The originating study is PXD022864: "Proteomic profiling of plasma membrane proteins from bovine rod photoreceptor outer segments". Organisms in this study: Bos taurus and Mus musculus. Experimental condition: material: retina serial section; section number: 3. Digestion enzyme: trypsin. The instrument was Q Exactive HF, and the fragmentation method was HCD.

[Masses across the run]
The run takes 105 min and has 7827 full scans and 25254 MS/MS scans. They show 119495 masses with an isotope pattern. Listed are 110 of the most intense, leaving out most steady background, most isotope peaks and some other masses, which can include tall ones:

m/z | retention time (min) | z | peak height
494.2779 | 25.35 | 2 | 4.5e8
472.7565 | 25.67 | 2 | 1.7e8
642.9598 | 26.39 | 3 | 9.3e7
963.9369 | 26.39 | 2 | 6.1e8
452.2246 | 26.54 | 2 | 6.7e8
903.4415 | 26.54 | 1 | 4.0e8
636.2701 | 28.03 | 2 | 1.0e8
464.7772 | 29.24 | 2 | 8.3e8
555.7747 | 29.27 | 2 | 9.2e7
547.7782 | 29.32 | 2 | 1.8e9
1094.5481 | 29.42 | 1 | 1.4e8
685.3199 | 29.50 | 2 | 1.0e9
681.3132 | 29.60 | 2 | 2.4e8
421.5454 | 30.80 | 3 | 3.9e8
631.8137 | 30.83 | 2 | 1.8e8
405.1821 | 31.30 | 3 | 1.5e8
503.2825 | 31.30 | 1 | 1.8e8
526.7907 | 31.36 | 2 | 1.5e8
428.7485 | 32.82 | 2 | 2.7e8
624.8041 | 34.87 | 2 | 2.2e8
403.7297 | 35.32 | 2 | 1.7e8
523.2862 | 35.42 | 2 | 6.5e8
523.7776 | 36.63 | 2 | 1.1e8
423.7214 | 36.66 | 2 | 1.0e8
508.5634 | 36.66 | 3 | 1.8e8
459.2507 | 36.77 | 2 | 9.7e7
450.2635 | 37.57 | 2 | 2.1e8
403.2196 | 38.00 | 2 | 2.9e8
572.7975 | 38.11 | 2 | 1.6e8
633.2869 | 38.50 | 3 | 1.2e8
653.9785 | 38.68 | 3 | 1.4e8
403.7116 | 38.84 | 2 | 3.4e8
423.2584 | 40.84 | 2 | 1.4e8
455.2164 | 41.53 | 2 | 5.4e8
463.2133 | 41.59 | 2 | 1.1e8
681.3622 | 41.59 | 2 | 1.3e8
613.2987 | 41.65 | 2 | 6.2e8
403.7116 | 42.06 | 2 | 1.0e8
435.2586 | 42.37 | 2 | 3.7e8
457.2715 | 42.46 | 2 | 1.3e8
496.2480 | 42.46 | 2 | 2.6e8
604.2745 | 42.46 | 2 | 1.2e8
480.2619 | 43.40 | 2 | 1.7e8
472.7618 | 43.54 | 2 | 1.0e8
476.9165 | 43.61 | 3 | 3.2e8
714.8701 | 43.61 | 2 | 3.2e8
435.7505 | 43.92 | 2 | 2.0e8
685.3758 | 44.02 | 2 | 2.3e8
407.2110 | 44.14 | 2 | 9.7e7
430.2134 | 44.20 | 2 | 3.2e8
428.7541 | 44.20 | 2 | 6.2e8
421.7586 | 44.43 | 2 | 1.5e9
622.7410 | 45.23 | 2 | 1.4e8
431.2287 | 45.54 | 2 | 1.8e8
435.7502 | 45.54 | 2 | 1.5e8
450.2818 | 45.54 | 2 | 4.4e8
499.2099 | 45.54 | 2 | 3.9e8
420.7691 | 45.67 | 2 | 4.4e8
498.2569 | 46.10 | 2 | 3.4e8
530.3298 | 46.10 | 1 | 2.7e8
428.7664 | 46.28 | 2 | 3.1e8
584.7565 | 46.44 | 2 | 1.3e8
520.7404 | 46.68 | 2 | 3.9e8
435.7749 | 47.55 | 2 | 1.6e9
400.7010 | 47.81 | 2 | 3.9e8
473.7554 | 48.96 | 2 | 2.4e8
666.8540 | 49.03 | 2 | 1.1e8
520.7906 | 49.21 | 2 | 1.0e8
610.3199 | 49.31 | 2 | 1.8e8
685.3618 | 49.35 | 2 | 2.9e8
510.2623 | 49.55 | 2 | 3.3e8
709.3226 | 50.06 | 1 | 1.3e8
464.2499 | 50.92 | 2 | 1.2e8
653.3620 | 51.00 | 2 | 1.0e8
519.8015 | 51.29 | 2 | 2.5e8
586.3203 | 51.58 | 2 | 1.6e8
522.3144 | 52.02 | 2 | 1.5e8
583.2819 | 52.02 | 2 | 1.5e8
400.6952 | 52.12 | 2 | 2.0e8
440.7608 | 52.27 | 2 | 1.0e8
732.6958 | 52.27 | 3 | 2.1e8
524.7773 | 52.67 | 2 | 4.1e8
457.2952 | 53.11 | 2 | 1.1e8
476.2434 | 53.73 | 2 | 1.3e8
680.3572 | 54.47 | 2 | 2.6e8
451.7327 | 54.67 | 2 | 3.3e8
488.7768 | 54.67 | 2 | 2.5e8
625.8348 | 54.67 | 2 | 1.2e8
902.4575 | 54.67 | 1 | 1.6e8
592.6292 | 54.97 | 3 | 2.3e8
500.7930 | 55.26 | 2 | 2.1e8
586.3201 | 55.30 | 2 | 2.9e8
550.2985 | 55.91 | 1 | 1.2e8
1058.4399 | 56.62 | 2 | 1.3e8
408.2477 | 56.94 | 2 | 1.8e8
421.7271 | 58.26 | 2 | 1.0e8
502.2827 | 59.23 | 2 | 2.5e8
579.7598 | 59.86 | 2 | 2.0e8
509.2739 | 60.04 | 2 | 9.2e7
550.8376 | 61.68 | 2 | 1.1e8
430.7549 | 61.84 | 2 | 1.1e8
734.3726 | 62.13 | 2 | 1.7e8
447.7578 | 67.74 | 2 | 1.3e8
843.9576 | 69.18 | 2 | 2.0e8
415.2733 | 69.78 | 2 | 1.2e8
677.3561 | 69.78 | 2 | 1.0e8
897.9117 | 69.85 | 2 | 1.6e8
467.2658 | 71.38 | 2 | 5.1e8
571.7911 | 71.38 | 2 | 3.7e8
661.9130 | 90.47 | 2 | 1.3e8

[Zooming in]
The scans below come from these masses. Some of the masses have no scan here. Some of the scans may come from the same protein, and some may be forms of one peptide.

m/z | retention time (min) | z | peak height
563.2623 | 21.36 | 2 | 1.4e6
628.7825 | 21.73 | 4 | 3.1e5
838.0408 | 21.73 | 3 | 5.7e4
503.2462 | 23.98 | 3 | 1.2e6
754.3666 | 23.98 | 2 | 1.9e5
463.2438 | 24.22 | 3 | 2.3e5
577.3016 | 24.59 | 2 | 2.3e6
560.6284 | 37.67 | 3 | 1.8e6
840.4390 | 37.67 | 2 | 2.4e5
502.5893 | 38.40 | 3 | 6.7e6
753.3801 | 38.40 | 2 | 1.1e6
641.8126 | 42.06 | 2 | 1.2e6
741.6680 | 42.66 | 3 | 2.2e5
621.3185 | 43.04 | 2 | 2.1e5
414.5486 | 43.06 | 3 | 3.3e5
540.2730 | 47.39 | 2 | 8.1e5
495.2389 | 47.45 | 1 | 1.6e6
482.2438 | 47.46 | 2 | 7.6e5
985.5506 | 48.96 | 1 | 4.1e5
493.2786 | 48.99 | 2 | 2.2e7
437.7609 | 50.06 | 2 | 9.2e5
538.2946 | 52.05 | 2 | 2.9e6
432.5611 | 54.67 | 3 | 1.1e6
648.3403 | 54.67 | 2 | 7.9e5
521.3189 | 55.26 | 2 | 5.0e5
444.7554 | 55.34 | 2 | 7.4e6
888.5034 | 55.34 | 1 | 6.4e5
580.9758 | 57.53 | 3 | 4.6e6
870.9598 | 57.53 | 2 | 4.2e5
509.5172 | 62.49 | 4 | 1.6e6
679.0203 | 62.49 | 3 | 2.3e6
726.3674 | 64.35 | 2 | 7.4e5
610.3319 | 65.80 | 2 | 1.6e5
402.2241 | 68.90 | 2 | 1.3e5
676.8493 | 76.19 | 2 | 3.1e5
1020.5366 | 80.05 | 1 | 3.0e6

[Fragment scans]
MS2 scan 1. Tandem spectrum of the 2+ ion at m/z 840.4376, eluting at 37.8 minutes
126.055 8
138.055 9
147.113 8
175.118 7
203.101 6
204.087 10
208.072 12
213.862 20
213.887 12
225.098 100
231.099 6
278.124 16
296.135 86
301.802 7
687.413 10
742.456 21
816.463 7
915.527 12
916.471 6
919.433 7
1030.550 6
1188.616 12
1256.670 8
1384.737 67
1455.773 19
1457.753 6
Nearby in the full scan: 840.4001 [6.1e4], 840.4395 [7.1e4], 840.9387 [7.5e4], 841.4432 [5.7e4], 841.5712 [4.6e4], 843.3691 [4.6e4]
Top candidate: SHAPVSADVELRPSSK
How sure: 99%
Protein: Nuclear protein MDM1 (Mdm1, Q9D067)
Annotation: 147.113 [y1 +K], 687.413 [y6], 816.463 [y7 +E], 915.527 [y8 +V], 1030.550 [y9 +D], 1188.616 [y11 +SA], 1384.737 [y13 +PV], 1455.773 [y14 +A], 225.098 [b2 +SH], 296.135 [b3 +A], 278.124 [b3-H2O]

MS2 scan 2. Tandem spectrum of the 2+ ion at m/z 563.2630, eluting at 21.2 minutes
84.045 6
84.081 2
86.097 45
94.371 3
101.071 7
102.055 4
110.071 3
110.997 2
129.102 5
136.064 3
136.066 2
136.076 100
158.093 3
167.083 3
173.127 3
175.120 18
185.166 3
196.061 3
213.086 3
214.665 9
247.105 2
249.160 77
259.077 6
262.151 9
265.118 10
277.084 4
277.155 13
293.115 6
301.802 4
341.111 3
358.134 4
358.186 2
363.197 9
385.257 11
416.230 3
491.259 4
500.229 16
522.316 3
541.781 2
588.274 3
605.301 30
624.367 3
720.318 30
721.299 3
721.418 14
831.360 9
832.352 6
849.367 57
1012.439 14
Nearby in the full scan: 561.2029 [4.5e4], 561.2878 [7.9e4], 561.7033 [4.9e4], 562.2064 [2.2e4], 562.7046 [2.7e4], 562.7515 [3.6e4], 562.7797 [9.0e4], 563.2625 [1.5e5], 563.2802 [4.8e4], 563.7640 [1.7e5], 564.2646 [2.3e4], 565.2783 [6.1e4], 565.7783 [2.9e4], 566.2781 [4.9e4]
Top candidate: LYEDNQTSR
How sure: 99%
Protein: Guanine nucleotide-binding protein G(z) subunit alpha (Gnaz, O70443)
Annotation: 175.120 [y1 +R], 262.151 [y2 +S], 363.197 [y3 +T], 491.259 [y4 +Q], 605.301 [y5 +N], 720.318 [y6 +D], 849.367 [y7 +E], 1012.439 [y8 +Y], 277.155 [b2 +LY], 158.093 [y1-NH3], 588.274 [y5-NH3], 831.360 [y7-H2O], 832.352 [y7-NH3], 249.160 [a2], 265.118 [int. YE-CO], 293.115 [int. YE], 358.134 [int. DNQ], 84.045 [imm. E-H2O], 86.097 [imm. L/I], 101.071 [imm. Q], 102.055 [imm. E], 136.076 [imm. Y]

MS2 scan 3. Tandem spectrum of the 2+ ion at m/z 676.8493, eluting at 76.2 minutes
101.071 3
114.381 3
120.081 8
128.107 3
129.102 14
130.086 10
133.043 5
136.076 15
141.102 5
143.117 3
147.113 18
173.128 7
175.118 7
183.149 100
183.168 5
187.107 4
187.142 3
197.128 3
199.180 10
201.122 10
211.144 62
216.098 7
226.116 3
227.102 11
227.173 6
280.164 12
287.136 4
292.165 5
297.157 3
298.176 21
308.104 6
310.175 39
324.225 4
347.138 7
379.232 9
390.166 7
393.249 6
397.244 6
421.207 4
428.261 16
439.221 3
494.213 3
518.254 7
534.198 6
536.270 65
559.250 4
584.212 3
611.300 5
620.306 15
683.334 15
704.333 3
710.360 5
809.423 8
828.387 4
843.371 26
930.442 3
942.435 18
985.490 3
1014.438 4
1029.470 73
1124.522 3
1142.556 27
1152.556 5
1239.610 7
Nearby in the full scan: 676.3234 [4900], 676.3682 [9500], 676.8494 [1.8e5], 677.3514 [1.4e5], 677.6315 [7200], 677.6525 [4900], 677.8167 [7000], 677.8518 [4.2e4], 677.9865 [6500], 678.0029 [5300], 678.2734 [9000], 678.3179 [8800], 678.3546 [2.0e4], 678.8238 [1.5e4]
Top candidate: IPLSVC(cam)FPEYK
How sure: 99%
Protein: Guanine nucleotide-binding protein G(z) subunit alpha (Gnaz, O70443)
Annotation: 147.113 [y1 +K], 310.175 [y2 +Y], 439.221 [y3 +E], 536.270 [y4 +P], 683.334 [y5 +F], 843.371 [y6 +C(cam)], 942.435 [y7 +V], 1029.470 [y8 +S], 1142.556 [y9 +L], 1239.610 [y10 +P], 620.306 [y10++], 211.144 [b2 +IP], 324.225 [b3 +L], 129.102 [y1-H2O], 130.086 [y1-NH3], 292.165 [y2-H2O], 421.207 [y3-H2O], 518.254 [y4-H2O], 611.300 [y10-H2O++], 393.249 [b4-H2O], 183.149 [a2], 173.128 [int. LS-CO], 187.107 [int. SV], 201.122 [int. LS], 227.102 [int. PE], 280.164 [int. PLS-H2O], 298.176 [int. PLS], 308.104 [int. C(cam)F], 347.138 [int. SVC(cam)], 390.166 [int. PEY], 397.244 [int. PLSV], 534.198 [int. C(cam)FPE], 120.081 [imm. F], 133.043 [imm. C(cam)], 136.076 [imm. Y]

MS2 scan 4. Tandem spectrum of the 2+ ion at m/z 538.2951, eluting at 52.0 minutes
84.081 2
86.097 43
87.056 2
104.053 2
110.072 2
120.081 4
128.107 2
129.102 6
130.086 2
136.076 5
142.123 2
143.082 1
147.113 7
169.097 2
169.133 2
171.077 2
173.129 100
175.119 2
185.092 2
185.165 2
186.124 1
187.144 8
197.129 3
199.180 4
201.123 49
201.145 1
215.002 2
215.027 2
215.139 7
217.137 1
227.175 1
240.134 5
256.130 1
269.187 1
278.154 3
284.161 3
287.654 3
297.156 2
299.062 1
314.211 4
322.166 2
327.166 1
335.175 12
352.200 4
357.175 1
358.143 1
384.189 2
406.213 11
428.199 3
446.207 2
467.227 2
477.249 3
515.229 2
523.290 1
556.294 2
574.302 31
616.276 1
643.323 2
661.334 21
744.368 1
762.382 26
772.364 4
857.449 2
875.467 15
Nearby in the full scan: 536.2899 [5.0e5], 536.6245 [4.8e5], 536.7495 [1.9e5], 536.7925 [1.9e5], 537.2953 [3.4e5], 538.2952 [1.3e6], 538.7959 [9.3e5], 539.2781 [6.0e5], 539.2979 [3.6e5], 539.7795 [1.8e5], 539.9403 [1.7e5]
Top candidate: SLLTSPAAGMK
How sure: 99%
Protein: Nuclear protein MDM1 (Mdm1, Q9D067)
Annotation: 147.113 [y1 +K], 278.154 [y2 +M], 335.175 [y3 +G], 406.213 [y4 +A], 477.249 [y5 +A], 574.302 [y6 +P], 287.654 [y6++], 661.334 [y7 +S], 762.382 [y8 +T], 875.467 [y9 +L], 201.123 [b2 +SL], 314.211 [b3 +L], 129.102 [y1-H2O], 130.086 [y1-NH3], 643.323 [y7-H2O], 322.166 [y7-H2O++], 744.368 [y8-H2O], 857.449 [y9-H2O], 173.129 [a2], 143.082 [int. AA], 169.097 [int. PA], 185.092 [int. SP], 187.144 [int. LT-CO], 197.129 [int. LT-H2O], 199.180 [int. LL-CO], 215.139 [int. LT], 227.175 [int. LL], 240.134 [int. PAA], 256.130 [int. SPA], 297.156 [int. PAAG], 327.166 [int. SPAA], 357.175 [int. TSPA], 428.199 [int. PAAGM], 84.081 [imm. K-NH3], 86.097 [imm. L/I], 104.053 [imm. M]

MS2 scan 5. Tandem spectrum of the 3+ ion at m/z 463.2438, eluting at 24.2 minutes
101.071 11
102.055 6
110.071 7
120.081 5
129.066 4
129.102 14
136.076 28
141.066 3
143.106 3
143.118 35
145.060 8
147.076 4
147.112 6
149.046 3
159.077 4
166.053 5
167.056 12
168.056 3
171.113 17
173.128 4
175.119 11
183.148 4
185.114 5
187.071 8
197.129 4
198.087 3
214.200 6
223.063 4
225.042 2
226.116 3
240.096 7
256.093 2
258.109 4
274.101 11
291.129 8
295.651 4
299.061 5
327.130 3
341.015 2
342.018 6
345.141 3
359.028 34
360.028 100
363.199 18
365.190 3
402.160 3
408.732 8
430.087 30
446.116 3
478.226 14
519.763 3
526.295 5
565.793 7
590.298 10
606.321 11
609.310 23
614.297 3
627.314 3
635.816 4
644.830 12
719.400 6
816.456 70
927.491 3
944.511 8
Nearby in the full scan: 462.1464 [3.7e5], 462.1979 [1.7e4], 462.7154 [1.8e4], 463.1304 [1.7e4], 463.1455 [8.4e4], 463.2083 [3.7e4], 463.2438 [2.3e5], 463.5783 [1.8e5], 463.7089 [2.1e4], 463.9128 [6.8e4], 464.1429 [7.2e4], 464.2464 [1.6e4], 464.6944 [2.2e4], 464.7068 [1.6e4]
Top candidate: VASGEQPLKN(deam)STR
How sure: 99%
Protein: Nuclear protein MDM1 (Mdm1, Q9D067)
Annotation: 175.119 [y1 +R], 363.199 [y3 +ST], 478.226 [y4 +N(deam)], 606.321 [y5 +K], 719.400 [y6 +L], 816.456 [y7 +P], 408.732 [y7++], 944.511 [y8 +Q], 565.793 [y10++ +GE], 609.310 [y11++ +S], 644.830 [y12++ +A], 171.113 [b2 +VA], 927.491 [y8-NH3], 635.816 [y12-H2O++], 143.118 [a2], 256.093 [int. SGE-H2O], 274.101 [int. SGE], 345.141 [int. ASGE], 402.160 [int. SGEQ], 101.071 [imm. Q], 102.055 [imm. E]

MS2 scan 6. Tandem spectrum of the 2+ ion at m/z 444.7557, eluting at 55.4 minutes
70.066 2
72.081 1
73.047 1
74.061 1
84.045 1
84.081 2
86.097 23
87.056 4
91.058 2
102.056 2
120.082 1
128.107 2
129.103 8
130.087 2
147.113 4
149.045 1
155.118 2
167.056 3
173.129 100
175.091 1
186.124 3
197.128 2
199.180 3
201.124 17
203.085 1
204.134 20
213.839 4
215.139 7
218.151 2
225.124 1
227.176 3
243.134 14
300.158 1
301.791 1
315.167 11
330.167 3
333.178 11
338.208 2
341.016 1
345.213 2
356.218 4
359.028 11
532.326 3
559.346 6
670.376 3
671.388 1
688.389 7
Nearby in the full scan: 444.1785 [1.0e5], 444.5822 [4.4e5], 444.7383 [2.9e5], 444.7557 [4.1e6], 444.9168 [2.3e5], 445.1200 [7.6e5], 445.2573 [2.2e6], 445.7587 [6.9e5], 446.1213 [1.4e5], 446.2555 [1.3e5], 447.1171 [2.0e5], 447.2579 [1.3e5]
Top candidate: SLELLEGK
How sure: 98%
Protein: Phosphoglycerate kinase 1 (Pgk1, P09411) (or a close relative)
Annotation: 147.113 [y1 +K], 204.134 [y2 +G], 333.178 [y3 +E], 559.346 [y5 +LL], 688.389 [y6 +E], 201.124 [b2 +SL], 330.167 [b3 +E], 129.103 [y1-H2O], 130.087 [y1-NH3], 186.124 [y2-H2O], 315.167 [y3-H2O], 670.376 [y6-H2O], 173.129 [a2], 199.180 [int. LL-CO], 215.139 [int. LE-CO], 225.124 [int. LE-H2O], 227.176 [int. LL], 243.134 [int. LE], 300.158 [int. LEG], 338.208 [int. LEL-H2O], 356.218 [int. LEL], 84.045 [imm. E-H2O], 84.081 [imm. K-NH3], 86.097 [imm. L/I], 102.056 [imm. E]

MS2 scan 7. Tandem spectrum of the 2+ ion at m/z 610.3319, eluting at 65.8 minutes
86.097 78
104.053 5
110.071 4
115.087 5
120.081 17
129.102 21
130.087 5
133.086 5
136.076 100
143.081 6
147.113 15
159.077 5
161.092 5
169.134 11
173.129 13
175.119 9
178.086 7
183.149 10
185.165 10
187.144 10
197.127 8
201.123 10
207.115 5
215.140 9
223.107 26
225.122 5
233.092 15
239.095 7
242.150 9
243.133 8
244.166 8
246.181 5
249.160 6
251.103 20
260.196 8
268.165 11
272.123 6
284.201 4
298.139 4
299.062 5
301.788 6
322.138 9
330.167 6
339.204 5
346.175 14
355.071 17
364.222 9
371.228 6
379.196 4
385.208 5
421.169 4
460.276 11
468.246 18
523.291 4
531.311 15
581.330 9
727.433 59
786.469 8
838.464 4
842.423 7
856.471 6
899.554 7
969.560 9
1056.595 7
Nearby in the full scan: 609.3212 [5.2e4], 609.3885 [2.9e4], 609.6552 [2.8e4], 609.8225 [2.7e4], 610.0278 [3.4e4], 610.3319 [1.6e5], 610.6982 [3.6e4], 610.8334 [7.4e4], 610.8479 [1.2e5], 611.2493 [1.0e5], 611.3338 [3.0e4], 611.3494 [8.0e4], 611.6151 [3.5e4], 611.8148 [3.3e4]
Top candidate: YSLEPVAAELK
How sure: 99%
Protein: Phosphoglycerate kinase 1 (Pgk1, P09411)
Annotation: 147.113 [y1 +K], 260.196 [y2 +L], 460.276 [y4 +AE], 531.311 [y5 +A], 727.433 [y7 +PV], 364.222 [y7++], 856.471 [y8 +E], 969.560 [y9 +L], 1056.595 [y10 +S], 251.103 [b2 +YS], 129.102 [y1-H2O], 130.087 [y1-NH3], 371.228 [y3-H2O], 838.464 [y8-H2O], 233.092 [b2-H2O], 346.175 [b3-H2O], 223.107 [a2], 115.087 [int. AA-CO], 143.081 [int. AA], 169.134 [int. PV-CO], 173.129 [int. SL-CO], 197.127 [int. PV], 201.123 [int. SL], 215.140 [int. LE-CO], 225.122 [int. LE-H2O], 242.150 [int. VAA], 243.133 [int. LE], 268.165 [int. PVA], 272.123 [int. AAE], 330.167 [int. SLE], 339.204 [int. PVAA], 385.208 [int. AAEL], 468.246 [int. PVAAE], 581.330 [int. PVAAEL], 86.097 [imm. L/I], 136.076 [imm. Y]

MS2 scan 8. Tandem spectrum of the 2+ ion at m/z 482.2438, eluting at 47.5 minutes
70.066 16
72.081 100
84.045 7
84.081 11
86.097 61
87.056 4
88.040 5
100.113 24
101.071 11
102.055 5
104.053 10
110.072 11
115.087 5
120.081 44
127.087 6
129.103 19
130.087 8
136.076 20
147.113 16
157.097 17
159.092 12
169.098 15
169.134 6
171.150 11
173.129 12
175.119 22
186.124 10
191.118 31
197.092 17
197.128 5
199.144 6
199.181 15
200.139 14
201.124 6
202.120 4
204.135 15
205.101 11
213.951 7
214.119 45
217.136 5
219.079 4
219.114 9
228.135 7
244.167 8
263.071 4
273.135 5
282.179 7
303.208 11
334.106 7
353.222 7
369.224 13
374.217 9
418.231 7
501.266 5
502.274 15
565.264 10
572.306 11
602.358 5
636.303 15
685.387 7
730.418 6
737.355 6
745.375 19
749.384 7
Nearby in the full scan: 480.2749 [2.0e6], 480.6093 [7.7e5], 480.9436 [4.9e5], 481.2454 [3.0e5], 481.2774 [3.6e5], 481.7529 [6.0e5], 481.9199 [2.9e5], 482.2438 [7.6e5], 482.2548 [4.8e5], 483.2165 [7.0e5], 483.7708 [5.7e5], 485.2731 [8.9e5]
Top candidate: AFGWQAGAR
How sure: 95%
Protein: Progestin and adipoQ receptor family member 4 (Paqr4, Q9JJE4)
Annotation: 175.119 [y1 +R], 374.217 [y4 +AGA], 502.274 [y5 +Q], 745.375 [y7 +GW], 219.114 [b2 +AF], 191.118 [a2], 84.045 [imm. Q-NH3], 101.071 [imm. Q], 120.081 [imm. F], 159.092 [imm. W]
Looks chimeric with: VNLAM(ox)DVGK, 2+, precursor 481.75. Ions: 147.113 [y1], 204.135 [y2], 214.119 [b2], 418.231 [y4], 565.264 [y5], 636.303 [y6], 749.384 [y7]

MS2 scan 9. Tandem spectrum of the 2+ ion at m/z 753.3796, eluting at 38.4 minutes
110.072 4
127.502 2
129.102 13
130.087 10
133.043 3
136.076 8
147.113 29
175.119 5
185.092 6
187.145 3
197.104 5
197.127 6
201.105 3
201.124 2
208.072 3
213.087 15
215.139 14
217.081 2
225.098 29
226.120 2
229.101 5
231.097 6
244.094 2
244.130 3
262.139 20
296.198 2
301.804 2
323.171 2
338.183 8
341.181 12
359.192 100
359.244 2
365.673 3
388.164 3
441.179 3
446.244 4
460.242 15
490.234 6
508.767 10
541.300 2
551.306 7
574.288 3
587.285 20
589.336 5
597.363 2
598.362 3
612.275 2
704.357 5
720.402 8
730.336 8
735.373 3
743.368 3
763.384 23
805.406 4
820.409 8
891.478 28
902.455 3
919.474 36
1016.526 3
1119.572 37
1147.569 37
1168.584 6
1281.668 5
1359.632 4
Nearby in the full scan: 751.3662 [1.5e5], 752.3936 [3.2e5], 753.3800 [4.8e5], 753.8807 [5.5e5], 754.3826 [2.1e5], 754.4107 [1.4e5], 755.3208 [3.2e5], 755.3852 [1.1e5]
Top candidate: SHLGRPDGVPMPDK
How sure: 99%
Protein: Phosphoglycerate kinase 1 (Pgk1, P09411)
Annotation: 147.113 [y1 +K], 262.139 [y2 +D], 359.192 [y3 +P], 490.234 [y4 +M], 587.285 [y5 +P], 743.368 [y7 +GV], 1168.584 [y11], 1281.668 [y12 +L], 225.098 [b2 +SH], 338.183 [b3 +L], 551.306 [b5 +GR], 763.384 [b7 +PD], 820.409 [b8 +G], 919.474 [b9 +V], 460.242 [b9++], 1016.526 [b10 +P], 508.767 [b10++], 1147.569 [b11 +M], 574.288 [b11++], 129.102 [y1-H2O], 130.087 [y1-NH3], 244.130 [y2-H2O], 341.181 [y3-H2O], 902.455 [b9-NH3], 197.104 [a2], 891.478 [a9], 1119.572 [a11], 185.092 [int. PD-CO], 197.127 [int. VP], 201.105 [int. PM-CO], 213.087 [int. PD], 229.101 [int. PM], 441.179 [int. PMPD], 110.072 [imm. H]

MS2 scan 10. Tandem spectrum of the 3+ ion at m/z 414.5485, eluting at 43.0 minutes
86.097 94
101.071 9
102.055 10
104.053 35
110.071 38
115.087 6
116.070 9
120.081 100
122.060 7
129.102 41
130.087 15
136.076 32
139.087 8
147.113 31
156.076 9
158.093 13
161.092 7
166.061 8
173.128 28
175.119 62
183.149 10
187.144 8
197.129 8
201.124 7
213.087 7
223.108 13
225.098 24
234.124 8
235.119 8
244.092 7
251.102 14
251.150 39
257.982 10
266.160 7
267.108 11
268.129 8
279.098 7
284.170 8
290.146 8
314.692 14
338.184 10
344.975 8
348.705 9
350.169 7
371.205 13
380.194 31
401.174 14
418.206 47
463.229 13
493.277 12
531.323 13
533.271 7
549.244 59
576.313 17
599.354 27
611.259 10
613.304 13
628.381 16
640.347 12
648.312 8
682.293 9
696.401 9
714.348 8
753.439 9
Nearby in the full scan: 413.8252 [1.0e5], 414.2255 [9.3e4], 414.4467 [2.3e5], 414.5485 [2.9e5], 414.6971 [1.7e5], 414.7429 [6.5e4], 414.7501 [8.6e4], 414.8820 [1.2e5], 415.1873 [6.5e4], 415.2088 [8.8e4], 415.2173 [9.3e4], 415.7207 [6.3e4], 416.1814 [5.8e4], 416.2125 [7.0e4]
Top candidate: LHELTVMQDR
How sure: 99%
Protein: Kinesin-1 heavy chain (Kif5b, Q61768)
Annotation: 175.119 [y1 +R], 290.146 [y2 +D], 418.206 [y3 +Q], 549.244 [y4 +M], 648.312 [y5 +V], 251.150 [b2 +LH], 380.194 [b3 +E], 493.277 [b4 +L], 158.093 [y1-NH3], 401.174 [y3-NH3], 576.313 [b5-H2O], 173.128 [int. TV-CO], 201.124 [int. TV], 244.092 [int. QD], 267.108 [int. HE], 86.097 [imm. L/I], 101.071 [imm. Q], 102.055 [imm. E], 104.053 [imm. M], 110.071 [imm. H]

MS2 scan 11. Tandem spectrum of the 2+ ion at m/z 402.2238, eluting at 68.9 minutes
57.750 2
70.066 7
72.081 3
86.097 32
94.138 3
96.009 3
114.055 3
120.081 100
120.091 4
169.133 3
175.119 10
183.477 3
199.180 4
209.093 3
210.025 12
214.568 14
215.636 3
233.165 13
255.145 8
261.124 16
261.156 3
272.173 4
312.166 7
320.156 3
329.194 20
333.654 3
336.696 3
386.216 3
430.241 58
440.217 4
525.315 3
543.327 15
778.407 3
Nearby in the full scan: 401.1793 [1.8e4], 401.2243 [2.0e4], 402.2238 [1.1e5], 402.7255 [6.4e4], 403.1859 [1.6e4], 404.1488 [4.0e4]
Top candidate: (ac)-AFLTGPR
How sure: 99%
Protein: Progestin and adipoQ receptor family member 4 (Paqr4, Q9JJE4)
Annotation: 175.119 [y1 +R], 272.173 [y2 +P], 329.194 [y3 +G], 430.241 [y4 +T], 543.327 [y5 +L], 114.055 [b1 +(ac)-A], 261.124 [b2 +F], 255.145 [y2-NH3], 312.166 [y3-NH3], 525.315 [y5-H2O], 336.696 [y6-H2O++], 70.066 [imm. P], 86.097 [imm. L/I], 120.081 [imm. F]

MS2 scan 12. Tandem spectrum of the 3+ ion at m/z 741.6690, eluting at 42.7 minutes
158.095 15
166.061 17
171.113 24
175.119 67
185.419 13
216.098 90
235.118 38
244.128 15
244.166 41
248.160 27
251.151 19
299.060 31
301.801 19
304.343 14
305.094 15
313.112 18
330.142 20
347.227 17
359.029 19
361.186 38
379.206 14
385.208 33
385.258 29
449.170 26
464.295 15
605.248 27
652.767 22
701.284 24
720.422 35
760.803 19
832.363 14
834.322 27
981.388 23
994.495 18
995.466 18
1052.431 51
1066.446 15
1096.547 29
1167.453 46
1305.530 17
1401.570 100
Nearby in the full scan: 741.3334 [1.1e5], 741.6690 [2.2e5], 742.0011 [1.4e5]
Top candidate: TNNLQLHPHDAFNDEDADR isolated at M+1
How sure: 99%
Protein: Nuclear protein MDM1 (Mdm1, Q9D067)
Annotation: 175.119 [y1 +R], 361.186 [y3 +AD], 605.248 [y5 +ED], 834.322 [y7 +ND], 981.388 [y8 +F], 1052.431 [y9 +A], 1167.453 [y10 +D], 652.767 [y11++ +H], 1401.570 [y12 +P], 701.284 [y12++], 216.098 [b2 +TN], 330.142 [b3 +N], 158.095 [y1-NH3], 760.803 [y13-H2O++], 313.112 [b3-NH3], 235.118 [int. HP], 251.151 [int. LH]

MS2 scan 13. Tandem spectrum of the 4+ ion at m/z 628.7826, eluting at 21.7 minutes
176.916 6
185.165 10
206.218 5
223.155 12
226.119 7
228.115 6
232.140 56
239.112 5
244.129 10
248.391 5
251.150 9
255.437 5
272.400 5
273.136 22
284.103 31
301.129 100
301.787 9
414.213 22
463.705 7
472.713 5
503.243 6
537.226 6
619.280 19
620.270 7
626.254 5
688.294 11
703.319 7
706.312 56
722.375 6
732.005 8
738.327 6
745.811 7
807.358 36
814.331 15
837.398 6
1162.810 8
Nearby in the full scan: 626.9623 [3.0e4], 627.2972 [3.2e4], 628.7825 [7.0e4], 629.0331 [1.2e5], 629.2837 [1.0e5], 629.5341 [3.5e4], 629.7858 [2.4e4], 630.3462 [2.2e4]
Top candidate: YHLVDKEHDSAEGSHTSGQSN(deam)GR
How sure: 90%
Protein: Protein argonaute-2 (Ago2, Q8CJG0)
Annotation: 232.140 [y2 +GR], 619.280 [y6], 706.312 [y7 +S], 807.358 [y8 +T], 472.713 [y9++ +H], 688.294 [y14++], 745.811 [y15++ +D], 814.331 [y16++ +H], 301.129 [b2 +YH], 414.213 [b3 +L], 463.705 [y9-H2O++], 503.243 [b8-NH3++], 273.136 [a2], 223.155 [int. HL-CO], 239.112 [int. HT], 244.129 [int. DK], 251.150 [int. HL]

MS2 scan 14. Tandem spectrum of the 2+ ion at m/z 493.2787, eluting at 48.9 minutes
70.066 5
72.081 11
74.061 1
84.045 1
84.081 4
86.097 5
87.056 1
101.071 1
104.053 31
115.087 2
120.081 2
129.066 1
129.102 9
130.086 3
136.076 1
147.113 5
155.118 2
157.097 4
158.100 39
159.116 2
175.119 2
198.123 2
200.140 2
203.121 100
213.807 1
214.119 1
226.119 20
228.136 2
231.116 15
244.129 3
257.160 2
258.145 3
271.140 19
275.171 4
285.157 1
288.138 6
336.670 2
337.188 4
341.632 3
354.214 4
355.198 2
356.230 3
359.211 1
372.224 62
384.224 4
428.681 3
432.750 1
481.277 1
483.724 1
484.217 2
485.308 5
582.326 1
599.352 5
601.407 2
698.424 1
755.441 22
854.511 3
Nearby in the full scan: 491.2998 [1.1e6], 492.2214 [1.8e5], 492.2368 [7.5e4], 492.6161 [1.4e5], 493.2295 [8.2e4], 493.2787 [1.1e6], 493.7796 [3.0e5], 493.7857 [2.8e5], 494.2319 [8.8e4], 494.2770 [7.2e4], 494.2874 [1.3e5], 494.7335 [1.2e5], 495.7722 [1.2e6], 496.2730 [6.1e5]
Top candidate: MVGVNLPQK
How sure: 99%
Protein: Phosphoglycerate kinase 1 (Pgk1, P09411)
Annotation: 147.113 [y1 +K], 275.171 [y2 +Q], 372.224 [y3 +P], 485.308 [y4 +L], 599.352 [y5 +N], 698.424 [y6 +V], 755.441 [y7 +G], 854.511 [y8 +V], 231.116 [b2 +MV], 288.138 [b3 +G], 129.102 [y1-H2O], 130.086 [y1-NH3], 257.160 [y2-H2O], 258.145 [y2-NH3], 354.214 [y3-H2O], 355.198 [y3-NH3], 582.326 [y5-NH3], 484.217 [b5-NH3], 203.121 [a2], 157.097 [int. VG], 198.123 [int. PQ-CO], 200.140 [int. NL-CO], 214.119 [int. VN], 226.119 [int. PQ], 228.136 [int. NL], 271.140 [int. GVN], 384.224 [int. GVNL], 70.066 [imm. P], 72.081 [imm. V], 84.045 [imm. Q-NH3], 84.081 [imm. K-NH3], 86.097 [imm. L/I], 87.056 [imm. N], 101.071 [imm. Q], 104.053 [imm. M]

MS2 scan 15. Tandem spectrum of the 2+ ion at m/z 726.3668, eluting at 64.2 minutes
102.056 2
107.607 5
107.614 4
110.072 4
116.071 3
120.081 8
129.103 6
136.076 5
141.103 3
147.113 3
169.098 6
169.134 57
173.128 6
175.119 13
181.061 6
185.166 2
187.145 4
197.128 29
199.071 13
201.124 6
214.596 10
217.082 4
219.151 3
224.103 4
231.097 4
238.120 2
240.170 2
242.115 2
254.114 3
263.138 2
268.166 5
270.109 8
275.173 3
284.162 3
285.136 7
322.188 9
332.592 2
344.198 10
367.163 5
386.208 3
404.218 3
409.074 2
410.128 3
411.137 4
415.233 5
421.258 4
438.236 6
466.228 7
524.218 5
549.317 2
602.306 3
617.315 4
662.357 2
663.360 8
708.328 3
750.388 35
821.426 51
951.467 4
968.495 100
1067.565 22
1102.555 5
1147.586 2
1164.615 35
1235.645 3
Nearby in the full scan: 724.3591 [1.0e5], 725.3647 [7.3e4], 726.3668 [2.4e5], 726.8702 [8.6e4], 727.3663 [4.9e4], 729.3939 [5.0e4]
Top candidate: ESAPVFASNQVFR
How sure: 99%
Protein: Nuclear protein MDM1 (Mdm1, Q9D067)
Annotation: 175.119 [y1 +R], 322.188 [y2 +F], 421.258 [y3 +V], 549.317 [y4 +Q], 663.360 [y5 +N], 750.388 [y6 +S], 821.426 [y7 +A], 968.495 [y8 +F], 1067.565 [y9 +V], 1164.615 [y10 +P], 1235.645 [y11 +A], 217.082 [b2 +ES], 951.467 [y8-NH3], 1147.586 [y10-NH3], 199.071 [b2-H2O], 270.109 [b3-H2O], 367.163 [b4-H2O], 466.228 [b5-H2O], 102.056 [a1], 141.103 [int. AP-CO], 169.098 [int. AP], 169.134 [int. PV-CO], 197.128 [int. PV], 268.166 [int. APV], 344.198 [int. PVF], 415.233 [int. APVF], 120.081 [imm. F]

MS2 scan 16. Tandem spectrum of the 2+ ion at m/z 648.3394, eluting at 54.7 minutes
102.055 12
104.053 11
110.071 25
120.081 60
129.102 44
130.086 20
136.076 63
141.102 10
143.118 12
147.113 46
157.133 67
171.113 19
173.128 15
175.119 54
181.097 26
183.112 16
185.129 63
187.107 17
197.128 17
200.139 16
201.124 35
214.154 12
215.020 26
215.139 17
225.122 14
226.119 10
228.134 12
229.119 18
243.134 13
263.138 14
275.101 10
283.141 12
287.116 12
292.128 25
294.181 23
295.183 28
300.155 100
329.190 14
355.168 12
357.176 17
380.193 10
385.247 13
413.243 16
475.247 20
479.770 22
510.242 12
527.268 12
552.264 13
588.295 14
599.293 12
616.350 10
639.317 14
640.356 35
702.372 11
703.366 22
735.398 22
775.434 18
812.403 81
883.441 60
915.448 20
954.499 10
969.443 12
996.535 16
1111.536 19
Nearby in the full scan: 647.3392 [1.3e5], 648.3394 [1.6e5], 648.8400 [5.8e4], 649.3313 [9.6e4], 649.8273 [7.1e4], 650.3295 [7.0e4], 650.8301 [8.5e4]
Top candidate: ALDLAGDLTNHR
How sure: 99%
Protein: Nuclear protein MDM1 (Mdm1, Q9D067)
Annotation: 175.119 [y1 +R], 527.268 [y4 +TNH], 640.356 [y5 +L], 812.403 [y7 +GD], 883.441 [y8 +A], 996.535 [y9 +L], 1111.536 [y10 +D], 185.129 [b2 +AL], 300.155 [b3 +D], 413.243 [b4 +L], 510.242 [y4-NH3], 157.133 [a2], 385.247 [a4], 357.176 [int. DLAG], 110.071 [imm. H]

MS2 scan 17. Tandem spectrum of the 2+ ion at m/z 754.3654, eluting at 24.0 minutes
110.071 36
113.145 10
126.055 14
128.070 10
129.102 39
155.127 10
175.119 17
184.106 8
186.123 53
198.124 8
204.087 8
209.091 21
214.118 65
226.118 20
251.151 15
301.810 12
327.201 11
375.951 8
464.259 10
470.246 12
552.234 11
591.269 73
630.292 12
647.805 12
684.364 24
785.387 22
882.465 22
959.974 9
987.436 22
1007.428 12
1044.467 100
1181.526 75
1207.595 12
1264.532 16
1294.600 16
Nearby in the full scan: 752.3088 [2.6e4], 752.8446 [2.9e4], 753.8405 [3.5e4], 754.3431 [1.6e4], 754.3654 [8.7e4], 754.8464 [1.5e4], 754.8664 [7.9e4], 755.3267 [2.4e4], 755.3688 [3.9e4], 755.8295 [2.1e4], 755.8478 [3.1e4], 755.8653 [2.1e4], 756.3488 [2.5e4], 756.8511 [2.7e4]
Top candidate: NVIHGSDSVESAHR
How sure: 99%
Protein: Nucleoside diphosphate kinase 3 (Nme3, Q9WV85)
Annotation: 175.119 [y1 +R], 470.246 [y4 +SAH], 785.387 [y7 +SVE], 987.436 [y9 +SD], 1044.467 [y10 +G], 1181.526 [y11 +H], 591.269 [y11++], 1294.600 [y12 +I], 647.805 [y12++], 214.118 [b2 +NV], 327.201 [b3 +I], 464.259 [b4 +H], 186.123 [a2], 251.151 [int. IH], 110.071 [imm. H]

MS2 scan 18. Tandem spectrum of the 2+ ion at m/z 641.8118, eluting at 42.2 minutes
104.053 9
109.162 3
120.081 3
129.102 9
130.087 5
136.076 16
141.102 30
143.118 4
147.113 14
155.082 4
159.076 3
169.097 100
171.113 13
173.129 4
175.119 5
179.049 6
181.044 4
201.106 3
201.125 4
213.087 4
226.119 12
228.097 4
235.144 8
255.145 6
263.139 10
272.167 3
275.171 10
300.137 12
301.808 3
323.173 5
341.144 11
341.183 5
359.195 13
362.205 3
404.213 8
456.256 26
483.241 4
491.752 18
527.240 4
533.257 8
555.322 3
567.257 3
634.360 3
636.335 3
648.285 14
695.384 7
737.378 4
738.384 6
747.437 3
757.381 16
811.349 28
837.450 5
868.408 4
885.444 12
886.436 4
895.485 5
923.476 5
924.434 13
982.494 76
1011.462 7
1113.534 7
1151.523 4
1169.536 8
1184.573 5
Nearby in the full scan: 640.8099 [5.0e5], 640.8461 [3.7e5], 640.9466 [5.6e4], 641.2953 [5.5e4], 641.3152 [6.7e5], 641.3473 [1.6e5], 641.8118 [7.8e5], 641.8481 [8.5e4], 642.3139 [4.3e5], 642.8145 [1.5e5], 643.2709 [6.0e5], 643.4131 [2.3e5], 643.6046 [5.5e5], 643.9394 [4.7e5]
Top candidate: IGTSLYDEEGAK
How sure: 99%
Protein: Phosphoglycerate kinase 1 (Pgk1, P09411)
Annotation: 147.113 [y1 +K], 275.171 [y3 +GA], 404.213 [y4 +E], 533.257 [y5 +E], 648.285 [y6 +D], 811.349 [y7 +Y], 924.434 [y8 +L], 1011.462 [y9 +S], 1169.536 [y11 +GT], 171.113 [b2 +IG], 359.195 [b4 +TS], 129.102 [y1-H2O], 130.087 [y1-NH3], 201.125 [y2-NH3], 1151.523 [y11-H2O], 341.183 [b4-H2O], 143.118 [a2], 136.076 [imm. Y]

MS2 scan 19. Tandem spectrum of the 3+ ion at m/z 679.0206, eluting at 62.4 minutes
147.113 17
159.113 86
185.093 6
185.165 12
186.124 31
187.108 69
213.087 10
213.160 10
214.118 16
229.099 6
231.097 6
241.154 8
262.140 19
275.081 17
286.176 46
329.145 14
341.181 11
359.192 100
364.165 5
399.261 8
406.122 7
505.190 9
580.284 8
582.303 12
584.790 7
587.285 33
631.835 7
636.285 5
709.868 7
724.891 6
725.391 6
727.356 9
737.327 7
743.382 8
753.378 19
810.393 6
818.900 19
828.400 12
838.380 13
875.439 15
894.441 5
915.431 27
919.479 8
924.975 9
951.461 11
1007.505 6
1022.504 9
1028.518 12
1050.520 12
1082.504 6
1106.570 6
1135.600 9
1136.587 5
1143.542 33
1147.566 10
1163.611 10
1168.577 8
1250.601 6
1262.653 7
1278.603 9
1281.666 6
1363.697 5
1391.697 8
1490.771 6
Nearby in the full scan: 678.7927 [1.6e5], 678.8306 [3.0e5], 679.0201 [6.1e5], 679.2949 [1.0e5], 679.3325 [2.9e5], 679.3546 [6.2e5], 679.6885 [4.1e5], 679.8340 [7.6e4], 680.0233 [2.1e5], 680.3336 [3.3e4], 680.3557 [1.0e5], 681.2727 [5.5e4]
Against scan 9, this peptide measures about 529.30 Da heavier. The peaks in common include that scan's y1, y2, y3, y5, y7, y11 and y12. Moved by the same mass, divided by the ion's charge: scan 9's b9++ to 724.891 (b14++ here).
Top candidate: SVVLMSHLGRPDGVPMPDK
How sure: 99%
Protein: Phosphoglycerate kinase 1 (Pgk1, P09411)
Annotation: 147.113 [y1 +K], 262.140 [y2 +D], 359.192 [y3 +P], 587.285 [y5 +PM], 743.382 [y7 +GV], 1168.577 [y11], 584.790 [y11++], 1281.666 [y12 +L], 709.868 [y13++ +H], 753.378 [y14++ +S], 818.900 [y15++ +M], 875.439 [y16++ +L], 924.975 [y17++ +V], 187.108 [b2 +SV], 286.176 [b3 +V], 399.261 [b4 +L], 724.891 [b14++], 341.181 [y3-H2O], 810.393 [y15-NH3++], 159.113 [a2], 185.093 [int. PD-CO], 185.165 [int. VL-CO], 213.087 [int. PD], 213.160 [int. VL], 229.099 [int. PM], 725.391 [b14++ isotope]
Looks chimeric with: NVDLSTFYQNR, 2+, precursor 678.83. Ions: 214.118 [b2], 329.145 [b3], 580.284 [y4], 727.356 [y5], 828.400 [y6], 915.431 [y7], 1028.518 [y8], 1143.542 [y9]

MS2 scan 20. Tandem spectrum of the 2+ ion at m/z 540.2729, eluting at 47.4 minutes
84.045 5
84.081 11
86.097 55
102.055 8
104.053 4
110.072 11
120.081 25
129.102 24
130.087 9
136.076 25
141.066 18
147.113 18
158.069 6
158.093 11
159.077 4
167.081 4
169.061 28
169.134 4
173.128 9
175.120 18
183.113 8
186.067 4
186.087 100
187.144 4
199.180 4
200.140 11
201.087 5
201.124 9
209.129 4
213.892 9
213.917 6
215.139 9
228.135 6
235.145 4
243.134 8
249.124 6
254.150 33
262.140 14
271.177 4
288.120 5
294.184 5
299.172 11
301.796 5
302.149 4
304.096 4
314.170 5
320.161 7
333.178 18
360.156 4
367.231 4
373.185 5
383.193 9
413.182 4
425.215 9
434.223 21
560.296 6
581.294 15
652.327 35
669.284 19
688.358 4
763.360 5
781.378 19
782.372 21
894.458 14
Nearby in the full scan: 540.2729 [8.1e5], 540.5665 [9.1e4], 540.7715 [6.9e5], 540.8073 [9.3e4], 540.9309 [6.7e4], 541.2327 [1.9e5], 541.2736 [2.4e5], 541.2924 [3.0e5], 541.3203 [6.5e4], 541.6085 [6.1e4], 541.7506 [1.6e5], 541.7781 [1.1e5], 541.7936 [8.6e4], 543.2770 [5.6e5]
Top candidate: ANLEAFTADK
How sure: 99%
Protein: Kinesin-1 heavy chain (Kif5b, Q61768)
Annotation: 147.113 [y1 +K], 262.140 [y2 +D], 333.178 [y3 +A], 434.223 [y4 +T], 581.294 [y5 +F], 652.327 [y6 +A], 781.378 [y7 +E], 894.458 [y8 +L], 186.087 [b2 +AN], 299.172 [b3 +L], 129.102 [y1-H2O], 130.087 [y1-NH3], 763.360 [y7-H2O], 169.061 [b2-NH3], 158.093 [a2], 271.177 [a3], 200.140 [int. NL-CO], 201.087 [int. EA], 215.139 [int. LE-CO], 228.135 [int. NL], 243.134 [int. LE], 249.124 [int. FT], 288.120 [int. TAD], 302.149 [int. AFT-H2O], 314.170 [int. LEA], 320.161 [int. AFT], 84.045 [imm. E-H2O], 84.081 [imm. K-NH3], 86.097 [imm. L/I], 102.055 [imm. E], 120.081 [imm. F]

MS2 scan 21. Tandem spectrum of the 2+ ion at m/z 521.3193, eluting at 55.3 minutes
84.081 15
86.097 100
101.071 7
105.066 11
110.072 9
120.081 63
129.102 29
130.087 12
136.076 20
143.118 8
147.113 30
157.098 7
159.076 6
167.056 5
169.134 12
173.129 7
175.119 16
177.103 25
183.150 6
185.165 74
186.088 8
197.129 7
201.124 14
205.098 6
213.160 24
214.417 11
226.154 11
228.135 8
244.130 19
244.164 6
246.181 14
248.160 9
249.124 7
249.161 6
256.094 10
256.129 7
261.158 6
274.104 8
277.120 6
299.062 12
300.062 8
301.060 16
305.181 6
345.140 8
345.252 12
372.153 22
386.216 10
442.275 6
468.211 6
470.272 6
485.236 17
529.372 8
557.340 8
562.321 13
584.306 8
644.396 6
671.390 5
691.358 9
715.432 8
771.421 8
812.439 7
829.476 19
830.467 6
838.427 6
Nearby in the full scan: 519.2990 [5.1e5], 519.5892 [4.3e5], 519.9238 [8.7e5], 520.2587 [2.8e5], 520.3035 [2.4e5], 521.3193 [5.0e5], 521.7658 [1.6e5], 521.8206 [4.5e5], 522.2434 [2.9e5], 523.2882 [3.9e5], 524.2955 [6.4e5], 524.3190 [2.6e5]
Top candidate: VLNADAIVVK
How sure: 99%
Protein: Staphylococcal nuclease domain-containing protein 1 (Snd1, Q78PY7)
Annotation: 147.113 [y1 +K], 246.181 [y2 +V], 345.252 [y3 +V], 529.372 [y5 +AI], 644.396 [y6 +D], 715.432 [y7 +A], 829.476 [y8 +N], 213.160 [b2 +VL], 584.306 [b6], 129.102 [y1-H2O], 130.087 [y1-NH3], 185.165 [a2], 372.153 [int. NADA], 84.081 [imm. K-NH3], 86.097 [imm. L/I]

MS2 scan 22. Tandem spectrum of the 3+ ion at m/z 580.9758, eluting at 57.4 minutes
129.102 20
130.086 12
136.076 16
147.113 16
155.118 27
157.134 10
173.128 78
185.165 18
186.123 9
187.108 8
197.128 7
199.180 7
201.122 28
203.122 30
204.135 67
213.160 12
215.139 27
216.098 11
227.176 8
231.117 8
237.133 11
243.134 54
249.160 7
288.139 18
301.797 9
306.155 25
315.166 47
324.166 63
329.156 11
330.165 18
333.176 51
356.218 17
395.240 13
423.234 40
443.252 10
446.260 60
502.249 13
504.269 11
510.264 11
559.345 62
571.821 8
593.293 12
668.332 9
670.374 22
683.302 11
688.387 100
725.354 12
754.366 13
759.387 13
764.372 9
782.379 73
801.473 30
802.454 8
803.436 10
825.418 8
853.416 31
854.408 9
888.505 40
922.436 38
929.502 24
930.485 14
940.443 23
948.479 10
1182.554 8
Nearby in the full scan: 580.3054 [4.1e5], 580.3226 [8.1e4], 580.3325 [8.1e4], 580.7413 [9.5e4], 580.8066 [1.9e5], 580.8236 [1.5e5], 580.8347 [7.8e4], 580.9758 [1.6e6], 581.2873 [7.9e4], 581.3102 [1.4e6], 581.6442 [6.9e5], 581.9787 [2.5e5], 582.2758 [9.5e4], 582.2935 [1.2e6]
Compared with scan 6, this peptide measures about 852.41 Da heavier. Shared peaks include that scan's y1, y2, y3, y5 and y6.
Top candidate: VSHVSTGGGASLELLEGK
How sure: 99%
Protein: Phosphoglycerate kinase 1 (Pgk1, P09411) (or a close relative)
Annotation: 147.113 [y1 +K], 204.135 [y2 +G], 333.176 [y3 +E], 446.260 [y4 +L], 559.345 [y5 +L], 688.387 [y6 +E], 801.473 [y7 +L], 888.505 [y8 +S], 187.108 [b2 +VS], 324.166 [b3 +H], 423.234 [b4 +V], 510.264 [b5 +S], 306.155 [b6++ +T], 668.332 [b7 +G], 725.354 [b8 +G], 782.379 [b9 +G], 853.416 [b10 +A], 940.443 [b11 +S], 129.102 [y1-H2O], 130.086 [y1-NH3], 186.123 [y2-H2O], 315.166 [y3-H2O], 670.374 [y6-H2O], 593.293 [b6-H2O], 764.372 [b9-H2O], 922.436 [b11-H2O], 395.240 [a4], 825.418 [a10], 173.128 [int. SL-CO], 199.180 [int. LL-CO], 201.122 [int. SL], 215.139 [int. LE-CO], 216.098 [int. TGG], 227.176 [int. LL], 237.133 [int. HV], 243.134 [int. LE], 330.165 [int. SLE], 356.218 [int. LEL], 443.252 [int. SLEL]

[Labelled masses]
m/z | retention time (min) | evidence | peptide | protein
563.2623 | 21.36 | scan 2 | LYEDNQTSR | Gnaz
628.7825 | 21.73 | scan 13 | YHLVDKEHDSAEGSHTSGQSN(deam)GR | Ago2
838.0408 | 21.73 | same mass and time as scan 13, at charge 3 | YHLVDKEHDSAEGSHTSGQSN(deam)GR | Ago2
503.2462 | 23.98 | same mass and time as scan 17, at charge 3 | NVIHGSDSVESAHR | Nme3
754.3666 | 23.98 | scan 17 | NVIHGSDSVESAHR | Nme3
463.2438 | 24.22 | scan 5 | VASGEQPLKN(deam)STR | Mdm1
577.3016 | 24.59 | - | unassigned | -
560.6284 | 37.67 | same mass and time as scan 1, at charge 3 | SHAPVSADVELRPSSK | Mdm1
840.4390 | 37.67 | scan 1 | SHAPVSADVELRPSSK | Mdm1
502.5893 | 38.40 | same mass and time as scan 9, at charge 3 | SHLGRPDGVPMPDK | Pgk1
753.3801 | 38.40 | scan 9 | SHLGRPDGVPMPDK | Pgk1
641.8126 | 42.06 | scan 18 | IGTSLYDEEGAK | Pgk1
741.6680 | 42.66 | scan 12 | TNNLQLHPHDAFNDEDADR isolated at M+1 | Mdm1
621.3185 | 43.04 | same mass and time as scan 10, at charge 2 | LHELTVMQDR | Kif5b
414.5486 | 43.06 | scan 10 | LHELTVMQDR | Kif5b
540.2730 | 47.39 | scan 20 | ANLEAFTADK | Kif5b
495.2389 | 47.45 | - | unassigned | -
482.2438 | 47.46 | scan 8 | AFGWQAGAR | Paqr4
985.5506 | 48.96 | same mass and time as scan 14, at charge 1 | MVGVNLPQK | Pgk1
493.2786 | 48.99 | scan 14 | MVGVNLPQK | Pgk1
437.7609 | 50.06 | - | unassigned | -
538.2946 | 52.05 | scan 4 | SLLTSPAAGMK | Mdm1
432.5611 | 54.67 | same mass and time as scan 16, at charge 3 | ALDLAGDLTNHR | Mdm1
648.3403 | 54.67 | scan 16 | ALDLAGDLTNHR | Mdm1
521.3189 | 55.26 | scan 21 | VLNADAIVVK | Snd1
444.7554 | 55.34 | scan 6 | SLELLEGK | Pgk1 (or a close relative)
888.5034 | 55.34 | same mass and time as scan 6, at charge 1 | SLELLEGK | Pgk1 (or a close relative)
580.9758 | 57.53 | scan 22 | VSHVSTGGGASLELLEGK | Pgk1 (or a close relative)
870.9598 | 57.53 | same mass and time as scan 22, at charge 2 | VSHVSTGGGASLELLEGK | Pgk1 (or a close relative)
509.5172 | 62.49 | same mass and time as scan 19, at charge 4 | SVVLMSHLGRPDGVPMPDK | Pgk1
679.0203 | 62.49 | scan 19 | SVVLMSHLGRPDGVPMPDK | Pgk1
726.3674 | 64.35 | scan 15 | ESAPVFASNQVFR | Mdm1
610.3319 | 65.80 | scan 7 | YSLEPVAAELK | Pgk1
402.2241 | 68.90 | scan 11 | (ac)-AFLTGPR | Paqr4
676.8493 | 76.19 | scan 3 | IPLSVC(cam)FPEYK | Gnaz
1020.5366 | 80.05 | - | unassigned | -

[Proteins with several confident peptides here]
- Scans 1, 4, 5, 12, 15 and 16: 6 peptides of Nuclear protein MDM1 (Mdm1, Q9D067). These scans cover residues 145-160, 206-218, 390-401, 416-428, 577-587 and 657-675 of its 708 residues.
- Scans 2 and 3: 2 peptides of Guanine nucleotide-binding protein G(z) subunit alpha (Gnaz, O70443). These scans cover residues 235-243 and 282-292 of its 355 residues.
- Scans 6, 7, 9, 14, 18, 19 and 22: 7 peptides of Phosphoglycerate kinase 1 (Pgk1, P09411). These scans cover residues 57-86, 176-184, 253-264 and 389-406 of its 417 residues. 2 of the peptides could also come from a close relative.
- Scans 8 and 11: 2 peptides of Progestin and adipoQ receptor family member 4 (Paqr4, Q9JJE4). These scans cover residues 2-8 and 176-184 of its 273 residues.
- Scans 10 and 20: 2 peptides of Kinesin-1 heavy chain (Kif5b, Q61768). These scans cover residues 385-394 and 765-774 of its 963 residues.